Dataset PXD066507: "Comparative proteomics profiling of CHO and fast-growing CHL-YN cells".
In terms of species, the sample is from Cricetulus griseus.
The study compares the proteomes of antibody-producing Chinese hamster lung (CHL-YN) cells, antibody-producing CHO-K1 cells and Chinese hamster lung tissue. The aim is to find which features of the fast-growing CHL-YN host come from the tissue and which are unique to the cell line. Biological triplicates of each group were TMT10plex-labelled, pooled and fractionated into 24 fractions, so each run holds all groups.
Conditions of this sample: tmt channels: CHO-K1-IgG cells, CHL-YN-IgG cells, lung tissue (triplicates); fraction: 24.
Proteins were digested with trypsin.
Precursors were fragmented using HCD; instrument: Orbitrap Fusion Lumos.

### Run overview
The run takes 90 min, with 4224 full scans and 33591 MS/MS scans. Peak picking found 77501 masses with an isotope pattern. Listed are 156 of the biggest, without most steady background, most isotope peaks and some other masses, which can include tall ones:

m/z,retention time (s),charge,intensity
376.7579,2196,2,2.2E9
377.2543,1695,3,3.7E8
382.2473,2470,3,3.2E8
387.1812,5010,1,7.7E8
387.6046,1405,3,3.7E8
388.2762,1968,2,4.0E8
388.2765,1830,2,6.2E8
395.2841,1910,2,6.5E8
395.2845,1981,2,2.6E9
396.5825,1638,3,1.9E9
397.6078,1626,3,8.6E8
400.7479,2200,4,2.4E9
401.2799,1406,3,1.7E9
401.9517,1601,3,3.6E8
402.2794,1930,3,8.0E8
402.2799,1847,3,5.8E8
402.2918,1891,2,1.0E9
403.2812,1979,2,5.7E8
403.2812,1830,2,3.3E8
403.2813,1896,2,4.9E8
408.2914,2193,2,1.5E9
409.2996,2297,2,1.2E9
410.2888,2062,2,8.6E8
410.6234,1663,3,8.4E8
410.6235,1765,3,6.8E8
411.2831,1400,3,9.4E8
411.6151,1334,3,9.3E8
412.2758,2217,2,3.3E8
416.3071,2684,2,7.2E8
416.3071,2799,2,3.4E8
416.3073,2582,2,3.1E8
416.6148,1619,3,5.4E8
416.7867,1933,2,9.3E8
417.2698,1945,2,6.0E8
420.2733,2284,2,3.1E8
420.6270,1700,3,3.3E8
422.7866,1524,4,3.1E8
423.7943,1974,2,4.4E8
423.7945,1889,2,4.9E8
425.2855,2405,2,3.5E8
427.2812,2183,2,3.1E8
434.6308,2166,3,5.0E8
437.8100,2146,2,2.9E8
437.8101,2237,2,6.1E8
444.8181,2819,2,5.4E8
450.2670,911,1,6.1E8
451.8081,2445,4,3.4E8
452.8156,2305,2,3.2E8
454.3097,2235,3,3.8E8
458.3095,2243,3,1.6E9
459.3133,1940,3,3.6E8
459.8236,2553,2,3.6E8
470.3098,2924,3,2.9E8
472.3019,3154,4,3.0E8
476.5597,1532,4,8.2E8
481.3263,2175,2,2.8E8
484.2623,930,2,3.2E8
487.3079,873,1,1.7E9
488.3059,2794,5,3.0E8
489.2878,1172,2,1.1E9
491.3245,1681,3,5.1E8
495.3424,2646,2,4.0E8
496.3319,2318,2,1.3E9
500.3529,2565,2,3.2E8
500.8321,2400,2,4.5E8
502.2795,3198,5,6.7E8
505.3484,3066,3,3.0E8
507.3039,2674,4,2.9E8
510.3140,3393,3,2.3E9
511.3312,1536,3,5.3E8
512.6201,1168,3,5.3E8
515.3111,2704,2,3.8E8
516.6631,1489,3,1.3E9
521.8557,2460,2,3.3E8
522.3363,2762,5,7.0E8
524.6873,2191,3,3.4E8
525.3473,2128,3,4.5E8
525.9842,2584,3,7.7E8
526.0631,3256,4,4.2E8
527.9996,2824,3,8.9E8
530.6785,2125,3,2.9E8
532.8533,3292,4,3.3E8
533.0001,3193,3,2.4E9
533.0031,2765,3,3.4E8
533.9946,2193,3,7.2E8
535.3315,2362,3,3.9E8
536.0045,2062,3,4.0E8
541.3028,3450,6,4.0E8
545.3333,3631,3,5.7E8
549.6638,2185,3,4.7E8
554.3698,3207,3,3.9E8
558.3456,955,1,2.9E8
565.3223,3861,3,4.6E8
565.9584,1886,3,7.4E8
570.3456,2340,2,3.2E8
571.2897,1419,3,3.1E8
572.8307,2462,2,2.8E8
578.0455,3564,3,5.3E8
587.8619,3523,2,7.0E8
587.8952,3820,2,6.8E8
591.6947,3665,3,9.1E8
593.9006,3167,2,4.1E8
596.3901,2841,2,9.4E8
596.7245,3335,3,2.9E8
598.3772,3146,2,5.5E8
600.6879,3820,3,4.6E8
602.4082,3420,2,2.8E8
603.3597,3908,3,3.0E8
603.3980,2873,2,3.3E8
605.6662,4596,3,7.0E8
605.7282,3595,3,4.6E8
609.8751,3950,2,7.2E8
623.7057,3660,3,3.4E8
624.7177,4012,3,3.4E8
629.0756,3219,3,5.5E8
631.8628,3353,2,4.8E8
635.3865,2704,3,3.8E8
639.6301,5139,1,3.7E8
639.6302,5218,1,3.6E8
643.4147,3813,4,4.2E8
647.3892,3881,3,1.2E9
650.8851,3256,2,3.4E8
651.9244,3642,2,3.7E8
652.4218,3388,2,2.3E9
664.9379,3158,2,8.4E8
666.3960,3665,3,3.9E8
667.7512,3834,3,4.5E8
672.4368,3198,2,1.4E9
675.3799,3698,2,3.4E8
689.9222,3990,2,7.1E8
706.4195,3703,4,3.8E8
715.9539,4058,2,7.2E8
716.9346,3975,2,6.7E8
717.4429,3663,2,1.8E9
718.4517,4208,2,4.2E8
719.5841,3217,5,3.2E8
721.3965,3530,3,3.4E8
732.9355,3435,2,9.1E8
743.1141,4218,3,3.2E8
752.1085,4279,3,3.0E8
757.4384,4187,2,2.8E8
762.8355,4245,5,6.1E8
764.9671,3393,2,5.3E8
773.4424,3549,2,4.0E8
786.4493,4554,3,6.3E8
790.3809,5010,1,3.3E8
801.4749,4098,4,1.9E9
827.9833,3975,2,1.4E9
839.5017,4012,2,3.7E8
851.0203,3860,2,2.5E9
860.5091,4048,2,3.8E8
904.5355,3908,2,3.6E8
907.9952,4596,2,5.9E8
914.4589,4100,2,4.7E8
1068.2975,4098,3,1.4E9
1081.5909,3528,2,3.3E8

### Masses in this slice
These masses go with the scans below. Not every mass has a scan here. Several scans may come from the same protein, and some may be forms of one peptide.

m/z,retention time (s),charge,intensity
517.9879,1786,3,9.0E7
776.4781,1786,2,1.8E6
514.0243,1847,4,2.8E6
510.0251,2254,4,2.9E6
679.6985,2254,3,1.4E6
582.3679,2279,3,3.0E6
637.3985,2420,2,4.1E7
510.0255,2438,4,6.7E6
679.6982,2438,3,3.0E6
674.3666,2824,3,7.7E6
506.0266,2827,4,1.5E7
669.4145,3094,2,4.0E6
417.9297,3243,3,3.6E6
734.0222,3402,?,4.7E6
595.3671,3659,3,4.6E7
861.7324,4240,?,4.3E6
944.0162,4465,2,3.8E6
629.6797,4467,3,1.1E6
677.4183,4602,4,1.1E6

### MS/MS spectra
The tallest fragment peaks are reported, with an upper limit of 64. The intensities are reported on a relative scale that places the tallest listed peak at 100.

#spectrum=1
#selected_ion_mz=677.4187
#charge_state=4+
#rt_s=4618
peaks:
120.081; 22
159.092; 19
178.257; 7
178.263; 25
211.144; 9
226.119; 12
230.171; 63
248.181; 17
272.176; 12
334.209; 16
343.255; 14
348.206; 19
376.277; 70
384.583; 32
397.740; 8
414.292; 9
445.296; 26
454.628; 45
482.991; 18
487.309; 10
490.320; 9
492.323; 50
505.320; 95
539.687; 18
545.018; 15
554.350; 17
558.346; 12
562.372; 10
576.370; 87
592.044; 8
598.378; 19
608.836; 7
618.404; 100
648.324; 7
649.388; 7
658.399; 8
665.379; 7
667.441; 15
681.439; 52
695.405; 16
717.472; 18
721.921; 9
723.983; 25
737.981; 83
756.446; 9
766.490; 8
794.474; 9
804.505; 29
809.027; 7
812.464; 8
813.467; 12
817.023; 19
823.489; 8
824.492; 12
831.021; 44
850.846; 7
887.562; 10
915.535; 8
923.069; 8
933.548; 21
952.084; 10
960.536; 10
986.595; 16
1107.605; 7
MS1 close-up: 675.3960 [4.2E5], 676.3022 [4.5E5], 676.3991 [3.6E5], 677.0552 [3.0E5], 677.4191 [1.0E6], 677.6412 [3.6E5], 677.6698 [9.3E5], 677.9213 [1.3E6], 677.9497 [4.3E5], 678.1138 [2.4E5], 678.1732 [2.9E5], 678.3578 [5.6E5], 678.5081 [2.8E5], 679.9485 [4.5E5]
Call: [TMT6plex]-LNTHVK[TMT6plex]PLIWIESVIEK[TMT6plex] - 0.99
Fragment annotation: y_1 at 376.277, y_2 at 505.320, y_3 at 618.404, y_4 at 717.472, y_5 at 804.505, y_6 at 933.548, b_1 at 343.255, b_3 at 558.346, b_4 at 695.405, b_4(2+) at 348.206, b_5 at 794.474, b_5(2+) at 397.740, b_6(2+) at 576.370, b_6(3+) at 384.583, b_8(2+) at 681.439, b_8(3+) at 454.628, b_9(2+) at 737.981, b_9(3+) at 492.323, b_10(2+) at 831.021, b_10(3+) at 554.350, b_11(2+) at 887.562, b_11(3+) at 592.044, b_12(2+) at 952.084, y_2-18 at 487.309, y_6-18 at 915.535, b_13-18(2+) at 986.595, int. PL at 211.144, W immonium at 159.092, tag ion at 230.171

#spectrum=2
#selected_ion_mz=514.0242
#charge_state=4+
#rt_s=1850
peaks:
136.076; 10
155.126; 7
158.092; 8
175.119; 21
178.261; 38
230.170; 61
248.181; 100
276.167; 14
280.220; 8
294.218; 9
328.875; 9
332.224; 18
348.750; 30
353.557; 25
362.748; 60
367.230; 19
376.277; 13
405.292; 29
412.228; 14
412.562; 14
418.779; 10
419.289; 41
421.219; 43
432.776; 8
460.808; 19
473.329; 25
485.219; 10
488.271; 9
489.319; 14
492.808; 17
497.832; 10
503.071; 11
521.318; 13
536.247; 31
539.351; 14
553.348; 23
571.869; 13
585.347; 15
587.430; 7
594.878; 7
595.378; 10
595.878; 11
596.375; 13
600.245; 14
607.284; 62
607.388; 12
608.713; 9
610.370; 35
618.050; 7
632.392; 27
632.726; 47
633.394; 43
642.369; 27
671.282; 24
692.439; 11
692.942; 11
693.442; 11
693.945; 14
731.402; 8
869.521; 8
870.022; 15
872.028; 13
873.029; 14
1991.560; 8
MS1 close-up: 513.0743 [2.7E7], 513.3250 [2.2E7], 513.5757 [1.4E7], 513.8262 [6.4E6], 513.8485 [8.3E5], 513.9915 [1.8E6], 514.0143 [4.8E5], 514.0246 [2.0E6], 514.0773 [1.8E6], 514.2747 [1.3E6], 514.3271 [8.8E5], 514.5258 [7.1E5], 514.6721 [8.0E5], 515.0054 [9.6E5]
Call: [TMT6plex]-K[TMT6plex]HIM[Oxidation]GQNVADYM[Oxidation]R - 0.99
Fragment annotation: y_1 at 175.119, y_3 at 485.219, y_4 at 600.245, y_5 at 671.282, b_1 at 587.430, b_1(2+) at 294.218, b_2(2+) at 362.748, b_3(2+) at 419.289, b_4(2+) at 492.808, b_4(3+) at 328.875, b_5(2+) at 521.318, b_6(2+) at 585.347, b_7(2+) at 642.369, y_1-17 at 158.092, y_3-64 at 421.219, y_4-64 at 536.247, y_5-64 at 607.284, Y immonium at 136.076, tag ion at 230.170

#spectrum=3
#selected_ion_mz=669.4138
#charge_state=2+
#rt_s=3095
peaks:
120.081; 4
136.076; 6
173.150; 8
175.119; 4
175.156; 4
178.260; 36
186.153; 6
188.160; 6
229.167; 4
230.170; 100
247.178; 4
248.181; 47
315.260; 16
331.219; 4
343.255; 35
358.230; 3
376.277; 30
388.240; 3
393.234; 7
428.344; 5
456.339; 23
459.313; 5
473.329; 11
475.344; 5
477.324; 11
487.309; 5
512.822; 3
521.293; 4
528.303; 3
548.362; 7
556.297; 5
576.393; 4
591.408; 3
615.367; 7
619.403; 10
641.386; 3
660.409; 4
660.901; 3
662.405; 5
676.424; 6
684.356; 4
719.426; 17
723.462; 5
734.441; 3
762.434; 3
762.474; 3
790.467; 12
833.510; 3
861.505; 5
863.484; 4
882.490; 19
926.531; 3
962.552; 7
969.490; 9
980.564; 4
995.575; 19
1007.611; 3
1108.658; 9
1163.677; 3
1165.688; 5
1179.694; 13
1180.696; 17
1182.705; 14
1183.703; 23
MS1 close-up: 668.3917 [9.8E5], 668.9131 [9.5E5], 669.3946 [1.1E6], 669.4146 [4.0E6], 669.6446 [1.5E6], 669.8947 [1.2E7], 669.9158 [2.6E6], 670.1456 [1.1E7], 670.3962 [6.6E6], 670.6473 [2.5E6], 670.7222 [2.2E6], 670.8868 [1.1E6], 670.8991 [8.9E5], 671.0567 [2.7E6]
Call: [TMT6plex]-LLYGNATK[TMT6plex] - 0.99
Fragment annotation: y_1 at 376.277, y_2 at 477.324, y_3 at 548.362, y_4 at 662.405, y_5 at 719.426, y_6 at 882.490, y_7 at 995.575, b_1 at 343.255, b_2 at 456.339, b_3 at 619.403, b_4 at 676.424, b_5 at 790.467, b_6 at 861.505, b_7 at 962.552, y_2-18 at 459.313, a_1 at 315.260, a_2 at 428.344, a_3 at 591.408, a_5 at 762.474, a_6 at 833.510, precursor-18(2+) at 660.409, precursor-17(2+) at 660.901, Y immonium at 136.076, tag ion at 230.170

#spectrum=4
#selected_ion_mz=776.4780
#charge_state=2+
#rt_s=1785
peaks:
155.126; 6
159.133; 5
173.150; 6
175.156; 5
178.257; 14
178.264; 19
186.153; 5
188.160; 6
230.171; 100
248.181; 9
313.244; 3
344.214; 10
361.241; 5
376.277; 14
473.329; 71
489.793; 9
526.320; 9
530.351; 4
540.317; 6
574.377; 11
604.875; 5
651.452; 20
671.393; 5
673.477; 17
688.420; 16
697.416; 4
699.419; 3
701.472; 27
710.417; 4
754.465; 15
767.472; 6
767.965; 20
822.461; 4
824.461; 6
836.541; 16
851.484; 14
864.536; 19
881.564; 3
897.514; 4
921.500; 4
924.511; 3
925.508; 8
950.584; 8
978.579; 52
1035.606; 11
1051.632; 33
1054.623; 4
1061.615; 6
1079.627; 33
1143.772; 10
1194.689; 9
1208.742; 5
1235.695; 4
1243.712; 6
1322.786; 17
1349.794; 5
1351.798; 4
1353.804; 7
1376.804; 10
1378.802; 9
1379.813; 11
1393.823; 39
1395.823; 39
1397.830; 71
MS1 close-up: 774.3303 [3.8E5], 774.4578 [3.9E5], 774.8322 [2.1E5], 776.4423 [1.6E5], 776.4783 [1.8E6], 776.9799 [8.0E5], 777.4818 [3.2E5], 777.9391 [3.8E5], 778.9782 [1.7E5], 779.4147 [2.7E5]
Call: [TMT6plex]-NK[TMT6plex]YNTPK[TMT6plex] - 0.99
Fragment annotation: y_1 at 376.277, y_2 at 473.329, y_3 at 574.377, y_4 at 688.420, y_5 at 851.484, y_6 at 1208.742, y_6(2+) at 604.875, b_1 at 344.214, b_2 at 701.472, b_3 at 864.536, b_4 at 978.579, b_4(2+) at 489.793, b_5 at 1079.627, b_5(2+) at 540.317, y_4-17 at 671.393, b_5-18 at 1061.615, a_2 at 673.477, a_3 at 836.541, a_4 at 950.584, a_5 at 1051.632, precursor-18(2+) at 767.472, precursor-17(2+) at 767.965, tag ion at 230.171

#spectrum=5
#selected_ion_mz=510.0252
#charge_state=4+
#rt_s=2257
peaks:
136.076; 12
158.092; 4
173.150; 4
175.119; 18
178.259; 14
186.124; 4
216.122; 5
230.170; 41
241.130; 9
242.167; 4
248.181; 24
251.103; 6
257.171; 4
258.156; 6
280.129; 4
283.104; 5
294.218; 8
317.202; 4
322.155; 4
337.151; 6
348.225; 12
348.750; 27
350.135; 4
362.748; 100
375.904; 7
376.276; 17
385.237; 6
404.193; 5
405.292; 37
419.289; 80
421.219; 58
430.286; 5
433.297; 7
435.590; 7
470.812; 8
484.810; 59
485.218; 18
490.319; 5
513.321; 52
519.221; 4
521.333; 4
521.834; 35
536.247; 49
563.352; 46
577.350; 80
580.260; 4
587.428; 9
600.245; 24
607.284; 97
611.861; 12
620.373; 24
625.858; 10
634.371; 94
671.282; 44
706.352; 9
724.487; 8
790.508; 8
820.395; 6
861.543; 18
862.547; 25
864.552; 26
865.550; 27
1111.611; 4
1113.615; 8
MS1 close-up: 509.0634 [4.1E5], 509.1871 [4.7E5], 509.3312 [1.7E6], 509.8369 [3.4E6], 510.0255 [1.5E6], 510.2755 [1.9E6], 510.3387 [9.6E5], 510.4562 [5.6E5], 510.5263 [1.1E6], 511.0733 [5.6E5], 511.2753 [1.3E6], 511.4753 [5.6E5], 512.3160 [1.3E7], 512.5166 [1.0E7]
Against scan 2, the neutral mass is about 16.00 Da lighter. Shared peaks include scan 2's b_1, b_1(2+), b_2(2+), b_3(2+), y_1, y_3, y_4 and y_5. Moved by the same mass, divided by the ion's charge: scan 2's b_4(2+) to 484.810, b_5(2+) to 513.321, b_6(2+) to 577.350, b_7(2+) to 634.371.
Call: [TMT6plex]-K[TMT6plex]HIMGQNVADYM[Oxidation]R - 0.99
Fragment annotation: y_1 at 175.119, y_2 at 322.155, y_3 at 485.218, y_4 at 600.245, y_5 at 671.282, b_1 at 587.428, b_1(2+) at 294.218, b_2 at 724.487, b_2(2+) at 362.748, b_2(3+) at 242.167, b_3(2+) at 419.289, b_4(2+) at 484.810, b_5(2+) at 513.321, b_6(2+) at 577.350, b_6(3+) at 385.237, b_7(2+) at 634.371, y_1-17 at 158.092, y_2-64 at 258.156, y_3-64 at 421.219, y_4-64 at 536.247, y_5-64 at 607.284, y_6-64 at 706.352, y_7-64 at 820.395, b_7-17(2+) at 625.858, int. ADY at 350.135, Y immonium at 136.076, tag ion at 230.170

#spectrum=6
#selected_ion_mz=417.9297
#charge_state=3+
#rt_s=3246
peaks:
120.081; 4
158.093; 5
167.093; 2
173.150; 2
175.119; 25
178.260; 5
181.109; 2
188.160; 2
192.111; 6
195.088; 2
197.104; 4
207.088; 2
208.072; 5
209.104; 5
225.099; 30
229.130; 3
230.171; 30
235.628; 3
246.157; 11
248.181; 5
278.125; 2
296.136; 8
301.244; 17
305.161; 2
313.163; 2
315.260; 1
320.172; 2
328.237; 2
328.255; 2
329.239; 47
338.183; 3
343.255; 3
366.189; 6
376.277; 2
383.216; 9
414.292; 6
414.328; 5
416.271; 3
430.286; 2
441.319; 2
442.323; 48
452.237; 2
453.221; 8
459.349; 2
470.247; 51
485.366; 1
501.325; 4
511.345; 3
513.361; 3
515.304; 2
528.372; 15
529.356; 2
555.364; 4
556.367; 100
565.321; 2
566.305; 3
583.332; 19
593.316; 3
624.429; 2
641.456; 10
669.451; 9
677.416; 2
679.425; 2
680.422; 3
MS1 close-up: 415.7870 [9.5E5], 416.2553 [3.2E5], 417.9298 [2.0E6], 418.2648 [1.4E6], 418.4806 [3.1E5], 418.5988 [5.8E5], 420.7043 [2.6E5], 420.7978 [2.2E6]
Call: [TMT6plex]-VLNIISHAR - 0.99
Fragment annotation: y_1 at 175.119, y_2 at 246.157, y_3 at 383.216, y_3(2+) at 192.111, y_4 at 470.247, y_4(2+) at 235.628, y_5 at 583.332, b_1 at 329.239, b_2 at 442.323, b_3 at 556.367, b_4 at 669.451, y_1-17 at 158.093, y_2-17 at 229.130, y_3-17 at 366.189, y_4-18 at 452.237, y_4-17 at 453.221, y_5-18 at 565.321, y_5-17 at 566.305, a_1 at 301.244, a_2 at 414.328, a_3 at 528.372, a_4 at 641.456, int. HA-28 at 181.109, int. SH-28 at 197.104, int. SH-18 at 207.088, int. HA at 209.104, int. SH at 225.099, int. SHA-18 at 278.125, int. SHA at 296.136, int. ISH-18 at 320.172, int. ISH at 338.183, tag ion at 230.171

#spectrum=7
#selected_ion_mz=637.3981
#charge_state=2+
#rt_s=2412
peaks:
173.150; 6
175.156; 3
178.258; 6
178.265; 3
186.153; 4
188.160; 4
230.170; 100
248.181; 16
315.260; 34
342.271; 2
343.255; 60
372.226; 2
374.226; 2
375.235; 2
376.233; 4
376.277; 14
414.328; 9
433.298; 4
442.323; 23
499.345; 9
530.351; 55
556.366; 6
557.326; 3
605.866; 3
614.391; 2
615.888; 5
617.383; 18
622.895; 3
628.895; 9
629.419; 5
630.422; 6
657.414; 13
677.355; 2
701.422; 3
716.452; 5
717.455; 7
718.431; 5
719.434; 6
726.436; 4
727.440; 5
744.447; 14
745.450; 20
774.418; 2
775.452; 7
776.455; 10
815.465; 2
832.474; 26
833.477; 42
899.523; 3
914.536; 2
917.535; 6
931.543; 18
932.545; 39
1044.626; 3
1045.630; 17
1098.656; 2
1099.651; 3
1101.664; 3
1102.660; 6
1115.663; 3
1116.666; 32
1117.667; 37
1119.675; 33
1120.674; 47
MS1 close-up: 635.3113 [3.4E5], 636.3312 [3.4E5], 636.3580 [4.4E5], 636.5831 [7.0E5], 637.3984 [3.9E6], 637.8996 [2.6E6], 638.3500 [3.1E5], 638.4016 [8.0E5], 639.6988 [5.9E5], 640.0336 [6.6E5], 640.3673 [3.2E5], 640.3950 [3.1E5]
Call: [TMT6plex]-LVGGTSPGK[TMT6plex] - 0.99
Fragment annotation: y_1 at 376.277, y_2 at 433.298, y_3 at 530.351, y_4 at 617.383, y_5 at 718.431, y_6 at 775.452, y_7 at 832.474, y_8 at 931.543, b_1 at 343.255, b_2 at 442.323, b_3 at 499.345, b_4 at 556.366, b_5 at 657.414, b_6 at 744.447, b_6-18 at 726.436, a_1 at 315.260, a_2 at 414.328, a_5 at 629.419, a_6 at 716.452, tag ion at 230.170

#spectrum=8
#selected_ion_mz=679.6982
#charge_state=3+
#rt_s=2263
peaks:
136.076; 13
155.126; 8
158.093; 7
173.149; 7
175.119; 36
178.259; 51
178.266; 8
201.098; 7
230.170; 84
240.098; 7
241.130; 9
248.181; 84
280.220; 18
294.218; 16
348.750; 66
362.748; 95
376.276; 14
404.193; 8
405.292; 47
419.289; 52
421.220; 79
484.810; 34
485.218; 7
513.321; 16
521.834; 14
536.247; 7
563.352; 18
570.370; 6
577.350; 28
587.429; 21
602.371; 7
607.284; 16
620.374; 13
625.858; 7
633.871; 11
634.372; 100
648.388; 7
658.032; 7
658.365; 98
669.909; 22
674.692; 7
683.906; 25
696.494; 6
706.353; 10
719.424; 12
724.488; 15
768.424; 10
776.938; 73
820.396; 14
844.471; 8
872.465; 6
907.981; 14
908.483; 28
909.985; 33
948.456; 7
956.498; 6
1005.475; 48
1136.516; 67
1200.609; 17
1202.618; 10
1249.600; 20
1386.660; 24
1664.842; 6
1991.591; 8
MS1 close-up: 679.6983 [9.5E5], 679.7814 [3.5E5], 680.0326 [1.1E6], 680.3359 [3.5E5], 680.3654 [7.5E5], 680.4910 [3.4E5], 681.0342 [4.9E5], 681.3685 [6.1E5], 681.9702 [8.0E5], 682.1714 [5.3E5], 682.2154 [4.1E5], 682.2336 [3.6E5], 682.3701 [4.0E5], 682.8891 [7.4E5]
Same neutral mass as scan 5, at another charge and at about the same time. The peaks in common include that scan's b_2(2+), b_3(2+), b_4(2+), b_5(2+), b_6(2+), b_7(2+), y_1 and y_3.
Call: [TMT6plex]-K[TMT6plex]HIMGQNVADYM[Oxidation]R - 0.99
Fragment annotation: y_1 at 175.119, y_3 at 485.218, b_1 at 587.429, b_1(2+) at 294.218, b_2 at 724.488, b_2(2+) at 362.748, b_3(2+) at 419.289, b_4(2+) at 484.810, b_5(2+) at 513.321, b_6(2+) at 577.350, b_7(2+) at 634.372, b_8(2+) at 683.906, b_9(2+) at 719.424, b_10(2+) at 776.938, y_1-17 at 158.093, y_3-64 at 421.220, y_4-64 at 536.247, y_5-64 at 607.284, y_6-64 at 706.353, y_7-64 at 820.396, y_8-64 at 948.456, y_9-64 at 1005.475, y_10-64 at 1136.516, y_11-64 at 1249.600, y_12-64 at 1386.660, b_7-17(2+) at 625.858, b_10-17(2+) at 768.424, a_2 at 696.494, precursor-64(3+) at 658.365, Y immonium at 136.076, tag ion at 230.170

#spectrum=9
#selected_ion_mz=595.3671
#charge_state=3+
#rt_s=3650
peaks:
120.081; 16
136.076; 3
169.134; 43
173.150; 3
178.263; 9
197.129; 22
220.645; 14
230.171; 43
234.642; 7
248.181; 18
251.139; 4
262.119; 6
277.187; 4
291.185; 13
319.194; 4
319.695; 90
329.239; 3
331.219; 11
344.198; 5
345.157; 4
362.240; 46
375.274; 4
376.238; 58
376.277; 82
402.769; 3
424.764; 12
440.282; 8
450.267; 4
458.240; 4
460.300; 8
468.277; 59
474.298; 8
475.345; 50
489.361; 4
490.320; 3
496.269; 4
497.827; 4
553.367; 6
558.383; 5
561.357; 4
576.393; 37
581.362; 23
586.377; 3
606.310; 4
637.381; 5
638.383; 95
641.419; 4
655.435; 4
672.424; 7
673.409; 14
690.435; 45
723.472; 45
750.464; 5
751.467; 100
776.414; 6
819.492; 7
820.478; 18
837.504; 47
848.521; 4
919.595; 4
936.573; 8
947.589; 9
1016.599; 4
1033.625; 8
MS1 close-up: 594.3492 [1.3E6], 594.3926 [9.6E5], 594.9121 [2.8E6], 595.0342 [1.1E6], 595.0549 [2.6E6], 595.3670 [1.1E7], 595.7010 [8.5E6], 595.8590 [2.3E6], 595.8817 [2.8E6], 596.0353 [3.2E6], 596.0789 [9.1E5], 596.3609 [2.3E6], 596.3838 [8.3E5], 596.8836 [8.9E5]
Call: [TMT6plex]-THLGLPVFNTVK[TMT6plex] - 0.99
Fragment annotation: y_1 at 376.277, y_2 at 475.345, y_3 at 576.393, y_4 at 690.435, y_5 at 837.504, y_6 at 936.573, y_7 at 1033.625, b_1 at 331.219, b_2 at 468.277, b_2(2+) at 234.642, b_3 at 581.362, b_3(2+) at 291.185, b_4 at 638.383, b_4(2+) at 319.695, b_5 at 751.467, b_5(2+) at 376.238, b_6 at 848.521, b_6(2+) at 424.764, b_7 at 947.589, b_7(2+) at 474.298, y_3-18 at 558.383, y_4-18 at 672.424, y_4-17 at 673.409, y_5-18 at 819.492, y_5-17 at 820.478, y_7-17 at 1016.599, b_2-18 at 450.267, a_2 at 440.282, a_3 at 553.367, a_5 at 723.472, a_7 at 919.595, int. PV-28 at 169.134, int. PV at 197.129, int. FN at 262.119, int. PVF at 344.198, int. PVFN at 458.240, F immonium at 120.081, tag ion at 230.171

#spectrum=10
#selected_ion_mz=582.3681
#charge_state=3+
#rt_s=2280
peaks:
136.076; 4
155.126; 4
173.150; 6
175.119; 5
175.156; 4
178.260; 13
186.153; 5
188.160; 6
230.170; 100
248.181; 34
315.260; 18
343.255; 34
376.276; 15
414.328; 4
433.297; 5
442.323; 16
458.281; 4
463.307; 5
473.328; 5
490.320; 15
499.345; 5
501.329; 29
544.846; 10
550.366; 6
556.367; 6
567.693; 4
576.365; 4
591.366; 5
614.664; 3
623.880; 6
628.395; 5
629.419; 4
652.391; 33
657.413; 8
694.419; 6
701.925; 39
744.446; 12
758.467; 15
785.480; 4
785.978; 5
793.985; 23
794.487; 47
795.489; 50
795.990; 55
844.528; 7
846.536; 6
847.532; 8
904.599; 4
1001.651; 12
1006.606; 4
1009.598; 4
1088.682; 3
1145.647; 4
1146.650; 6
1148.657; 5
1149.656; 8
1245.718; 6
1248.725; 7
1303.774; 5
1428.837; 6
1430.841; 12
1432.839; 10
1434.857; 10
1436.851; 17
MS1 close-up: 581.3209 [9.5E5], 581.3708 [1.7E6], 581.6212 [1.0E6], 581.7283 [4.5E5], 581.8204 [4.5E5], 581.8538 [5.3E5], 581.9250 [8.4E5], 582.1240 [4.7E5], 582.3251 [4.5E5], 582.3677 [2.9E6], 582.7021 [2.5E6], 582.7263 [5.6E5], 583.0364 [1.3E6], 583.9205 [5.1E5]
Against scan 7, the neutral mass is about 471.30 Da heavier. Recurring here: scan 7's b_1, b_2, b_3, b_4, b_5, b_6, y_1 and y_2. Moved by the same mass: that scan's y_3 to 1001.651 (y_6 here), y_4 to 1088.682 (y_7 here), y_7 to 1303.774 (y_10 here).
Call: [TMT6plex]-LVGGTSPGK[TMT6plex]GGK[TMT6plex] - 0.99
Fragment annotation: y_1 at 376.276, y_2 at 433.297, y_3 at 490.320, y_5 at 904.599, y_6 at 1001.651, y_6(2+) at 501.329, y_7 at 1088.682, y_7(2+) at 544.846, y_9(2+) at 623.880, y_10 at 1303.774, y_10(2+) at 652.391, y_11(2+) at 701.925, b_1 at 343.255, b_2 at 442.323, b_3 at 499.345, b_4 at 556.367, b_5 at 657.413, b_6 at 744.446, b_9(2+) at 628.395, a_1 at 315.260, a_2 at 414.328, a_5 at 629.419, precursor-18(3+) at 576.365, tag ion at 230.170

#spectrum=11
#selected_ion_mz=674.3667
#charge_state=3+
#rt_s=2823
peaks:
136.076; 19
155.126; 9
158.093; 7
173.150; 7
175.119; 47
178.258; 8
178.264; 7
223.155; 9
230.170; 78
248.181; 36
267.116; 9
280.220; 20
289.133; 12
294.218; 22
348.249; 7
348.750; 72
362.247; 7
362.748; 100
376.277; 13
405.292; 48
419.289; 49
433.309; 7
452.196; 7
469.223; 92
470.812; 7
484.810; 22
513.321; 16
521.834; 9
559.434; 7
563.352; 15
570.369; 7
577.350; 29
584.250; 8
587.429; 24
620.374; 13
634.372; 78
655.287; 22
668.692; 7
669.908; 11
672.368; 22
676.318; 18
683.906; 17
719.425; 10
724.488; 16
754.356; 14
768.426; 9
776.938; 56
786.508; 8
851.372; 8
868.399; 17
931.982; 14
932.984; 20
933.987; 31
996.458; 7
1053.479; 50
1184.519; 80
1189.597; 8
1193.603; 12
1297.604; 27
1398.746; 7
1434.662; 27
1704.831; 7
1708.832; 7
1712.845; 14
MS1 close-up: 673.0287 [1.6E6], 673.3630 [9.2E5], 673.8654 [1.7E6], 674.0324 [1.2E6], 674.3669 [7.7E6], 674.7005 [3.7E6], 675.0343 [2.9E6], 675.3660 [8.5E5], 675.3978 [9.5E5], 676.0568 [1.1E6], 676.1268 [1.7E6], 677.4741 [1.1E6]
Compared with scan 5, this peptide measures about 15.99 Da lighter. Shared peaks include that scan's b_2, b_2(2+), b_3(2+), b_4(2+), b_5(2+), b_6(2+), b_7(2+) and y_1. Shifted by that mass: that scan's y_3 to 469.223, y_4 to 584.250, y_5 to 655.287.
Call: [TMT6plex]-K[TMT6plex]HIMGQNVADYMR - 0.99
Fragment annotation: y_1 at 175.119, y_3 at 469.223, y_4 at 584.250, y_5 at 655.287, y_6 at 754.356, y_7 at 868.399, y_8 at 996.458, y_9 at 1053.479, y_10 at 1184.519, y_11 at 1297.604, y_12 at 1434.662, b_1 at 587.429, b_1(2+) at 294.218, b_2 at 724.488, b_2(2+) at 362.748, b_3(2+) at 419.289, b_4(2+) at 484.810, b_5(2+) at 513.321, b_6(2+) at 577.350, b_7(2+) at 634.372, b_8(2+) at 683.906, b_9(2+) at 719.425, b_10(2+) at 776.938, y_1-17 at 158.093, y_2-17 at 289.133, y_3-17 at 452.196, y_7-17 at 851.372, b_10-17(2+) at 768.426, a_1 at 559.434, precursor-17(3+) at 668.692, Y immonium at 136.076, tag ion at 230.170

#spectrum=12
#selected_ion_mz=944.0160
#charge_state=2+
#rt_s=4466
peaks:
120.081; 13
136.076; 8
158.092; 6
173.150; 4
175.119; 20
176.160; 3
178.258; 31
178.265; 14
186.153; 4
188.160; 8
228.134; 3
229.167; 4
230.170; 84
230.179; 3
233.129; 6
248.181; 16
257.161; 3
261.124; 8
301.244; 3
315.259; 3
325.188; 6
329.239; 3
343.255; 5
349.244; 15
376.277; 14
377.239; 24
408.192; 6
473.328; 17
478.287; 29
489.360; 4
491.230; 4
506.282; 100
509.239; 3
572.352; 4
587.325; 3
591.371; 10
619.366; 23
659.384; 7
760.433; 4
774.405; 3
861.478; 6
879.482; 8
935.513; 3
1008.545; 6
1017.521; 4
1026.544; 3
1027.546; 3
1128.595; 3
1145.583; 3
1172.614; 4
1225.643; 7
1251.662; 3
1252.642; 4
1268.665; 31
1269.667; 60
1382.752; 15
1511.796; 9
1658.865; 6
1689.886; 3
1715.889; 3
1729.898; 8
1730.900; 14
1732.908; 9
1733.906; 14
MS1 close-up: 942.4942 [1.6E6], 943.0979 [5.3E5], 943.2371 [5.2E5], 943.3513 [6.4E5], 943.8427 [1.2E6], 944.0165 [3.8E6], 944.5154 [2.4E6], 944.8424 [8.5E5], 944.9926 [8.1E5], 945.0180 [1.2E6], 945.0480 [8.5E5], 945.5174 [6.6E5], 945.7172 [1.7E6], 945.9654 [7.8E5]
Call: [TMT6plex]-FEIPYFTTSGIQVR - 0.99
Fragment annotation: y_1 at 175.119, y_5 at 572.352, y_6 at 659.384, y_7 at 760.433, y_8 at 861.478, y_9 at 1008.545, y_11 at 1268.665, b_1 at 377.239, b_2 at 506.282, b_3 at 619.366, b_5 at 879.482, b_6 at 1026.544, y_1-17 at 158.092, y_2-17 at 257.161, a_1 at 349.244, a_2 at 478.287, a_3 at 591.371, int. QV at 228.134, int. PY-28 at 233.129, int. PY at 261.124, int. PYF at 408.192, int. PYFT at 509.239, F immonium at 120.081, Y immonium at 136.076, tag ion at 230.170, b_6 isotope at 1027.546

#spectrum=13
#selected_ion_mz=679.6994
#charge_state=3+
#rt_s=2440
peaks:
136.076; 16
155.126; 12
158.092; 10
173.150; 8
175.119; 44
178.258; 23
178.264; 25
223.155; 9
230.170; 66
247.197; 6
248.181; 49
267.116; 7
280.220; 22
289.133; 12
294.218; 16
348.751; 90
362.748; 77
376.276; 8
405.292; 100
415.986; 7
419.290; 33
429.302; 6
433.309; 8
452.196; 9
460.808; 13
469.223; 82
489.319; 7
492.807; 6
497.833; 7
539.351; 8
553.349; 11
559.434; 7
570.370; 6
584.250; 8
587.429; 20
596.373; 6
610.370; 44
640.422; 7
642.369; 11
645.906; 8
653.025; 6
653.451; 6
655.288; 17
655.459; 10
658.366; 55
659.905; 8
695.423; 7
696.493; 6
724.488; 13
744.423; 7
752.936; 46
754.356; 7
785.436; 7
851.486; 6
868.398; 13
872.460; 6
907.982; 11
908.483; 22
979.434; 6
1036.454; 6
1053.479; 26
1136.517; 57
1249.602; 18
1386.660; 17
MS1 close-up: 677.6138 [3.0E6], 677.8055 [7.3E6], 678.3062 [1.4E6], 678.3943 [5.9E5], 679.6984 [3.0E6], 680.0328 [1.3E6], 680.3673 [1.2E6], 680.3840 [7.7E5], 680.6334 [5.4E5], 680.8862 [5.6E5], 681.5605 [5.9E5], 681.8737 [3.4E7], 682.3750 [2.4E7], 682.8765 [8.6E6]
Same precursor as scan 8, but 3 min later. A modification may sit on another residue here, which would move the fragments between the two sites. The peaks in common include scan 8's b_1, b_1(2+), b_2, b_2(2+), b_3(2+) and y_1.
Call: [TMT6plex]-K[TMT6plex]HIM[Oxidation]GQNVADYMR - 0.99
Fragment annotation: y_1 at 175.119, y_3 at 469.223, y_4 at 584.250, y_5 at 655.288, y_6 at 754.356, y_7 at 868.398, y_9 at 1053.479, b_1 at 587.429, b_1(2+) at 294.218, b_2 at 724.488, b_2(2+) at 362.748, b_3(2+) at 419.290, b_4(2+) at 492.807, b_7(2+) at 642.369, y_1-17 at 158.092, y_2-17 at 289.133, y_3-17 at 452.196, y_8-17 at 979.434, y_9-17 at 1036.454, y_10-64 at 1136.517, y_11-64 at 1249.602, y_12-64 at 1386.660, a_1 at 559.434, a_2 at 696.493, precursor-64(3+) at 658.366, Y immonium at 136.076, tag ion at 230.170

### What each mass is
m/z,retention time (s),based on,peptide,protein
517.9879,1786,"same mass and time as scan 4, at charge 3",[TMT6plex]-NK[TMT6plex]YNTPK[TMT6plex],Rpl5
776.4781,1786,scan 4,[TMT6plex]-NK[TMT6plex]YNTPK[TMT6plex],Rpl5
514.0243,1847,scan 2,[TMT6plex]-K[TMT6plex]HIM[Oxidation]GQNVADYM[Oxidation]R,Rpl5
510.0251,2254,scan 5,[TMT6plex]-K[TMT6plex]HIMGQNVADYM[Oxidation]R,Rpl5
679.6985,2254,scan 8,[TMT6plex]-K[TMT6plex]HIMGQNVADYM[Oxidation]R,Rpl5
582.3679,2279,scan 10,[TMT6plex]-LVGGTSPGK[TMT6plex]GGK[TMT6plex],Suclg1
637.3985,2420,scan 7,[TMT6plex]-LVGGTSPGK[TMT6plex],Suclg1
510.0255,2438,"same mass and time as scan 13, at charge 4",[TMT6plex]-K[TMT6plex]HIM[Oxidation]GQNVADYMR,Rpl5
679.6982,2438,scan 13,[TMT6plex]-K[TMT6plex]HIM[Oxidation]GQNVADYMR,Rpl5
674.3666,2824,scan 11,[TMT6plex]-K[TMT6plex]HIMGQNVADYMR,Rpl5
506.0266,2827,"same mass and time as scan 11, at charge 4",[TMT6plex]-K[TMT6plex]HIMGQNVADYMR,Rpl5
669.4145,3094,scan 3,[TMT6plex]-LLYGNATK[TMT6plex],"39S ribosomal protein L37, mitochondrial (G3GTL7)"
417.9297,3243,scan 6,[TMT6plex]-VLNIISHAR,"39S ribosomal protein L37, mitochondrial (G3GTL7)"
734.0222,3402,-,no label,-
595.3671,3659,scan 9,[TMT6plex]-THLGLPVFNTVK[TMT6plex],Suclg1
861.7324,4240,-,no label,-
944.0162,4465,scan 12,[TMT6plex]-FEIPYFTTSGIQVR,AP-1 complex subunit mu-1-like protein (A0A061IMF9)
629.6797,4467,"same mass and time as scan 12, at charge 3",[TMT6plex]-FEIPYFTTSGIQVR,AP-1 complex subunit mu-1-like protein (A0A061IMF9)
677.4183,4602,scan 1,[TMT6plex]-LNTHVK[TMT6plex]PLIWIESVIEK[TMT6plex],AP-1 complex subunit mu-1-like protein (A0A061IMF9)

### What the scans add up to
- Scans 1 and 12: 2 peptides of AP-1 complex subunit mu-1-like protein (H671_1g1642, A0A061IMF9). These scans cover residues 269-285 and 380-393 of its 499 residues.
- Scans 2, 4, 5, 8, 11 and 13: 2 peptides of Large ribosomal subunit protein uL18 (Rpl5, A0A3L7HAC5). These scans cover residues 42-48 and 197-209 of its 297 residues.
- Scans 3 and 6: 2 peptides of 39S ribosomal protein L37, mitochondrial (I79_001002, G3GTL7). These scans cover residues 154-162 and 327-334 of its 441 residues.
- Scans 7, 9 and 10: 3 peptides of Succinate--CoA ligase [ADP/GDP-forming] subunit alpha, mitochondrial (Suclg1, A0A8C2LLF2). These scans cover residues 82-105 of its 346 residues.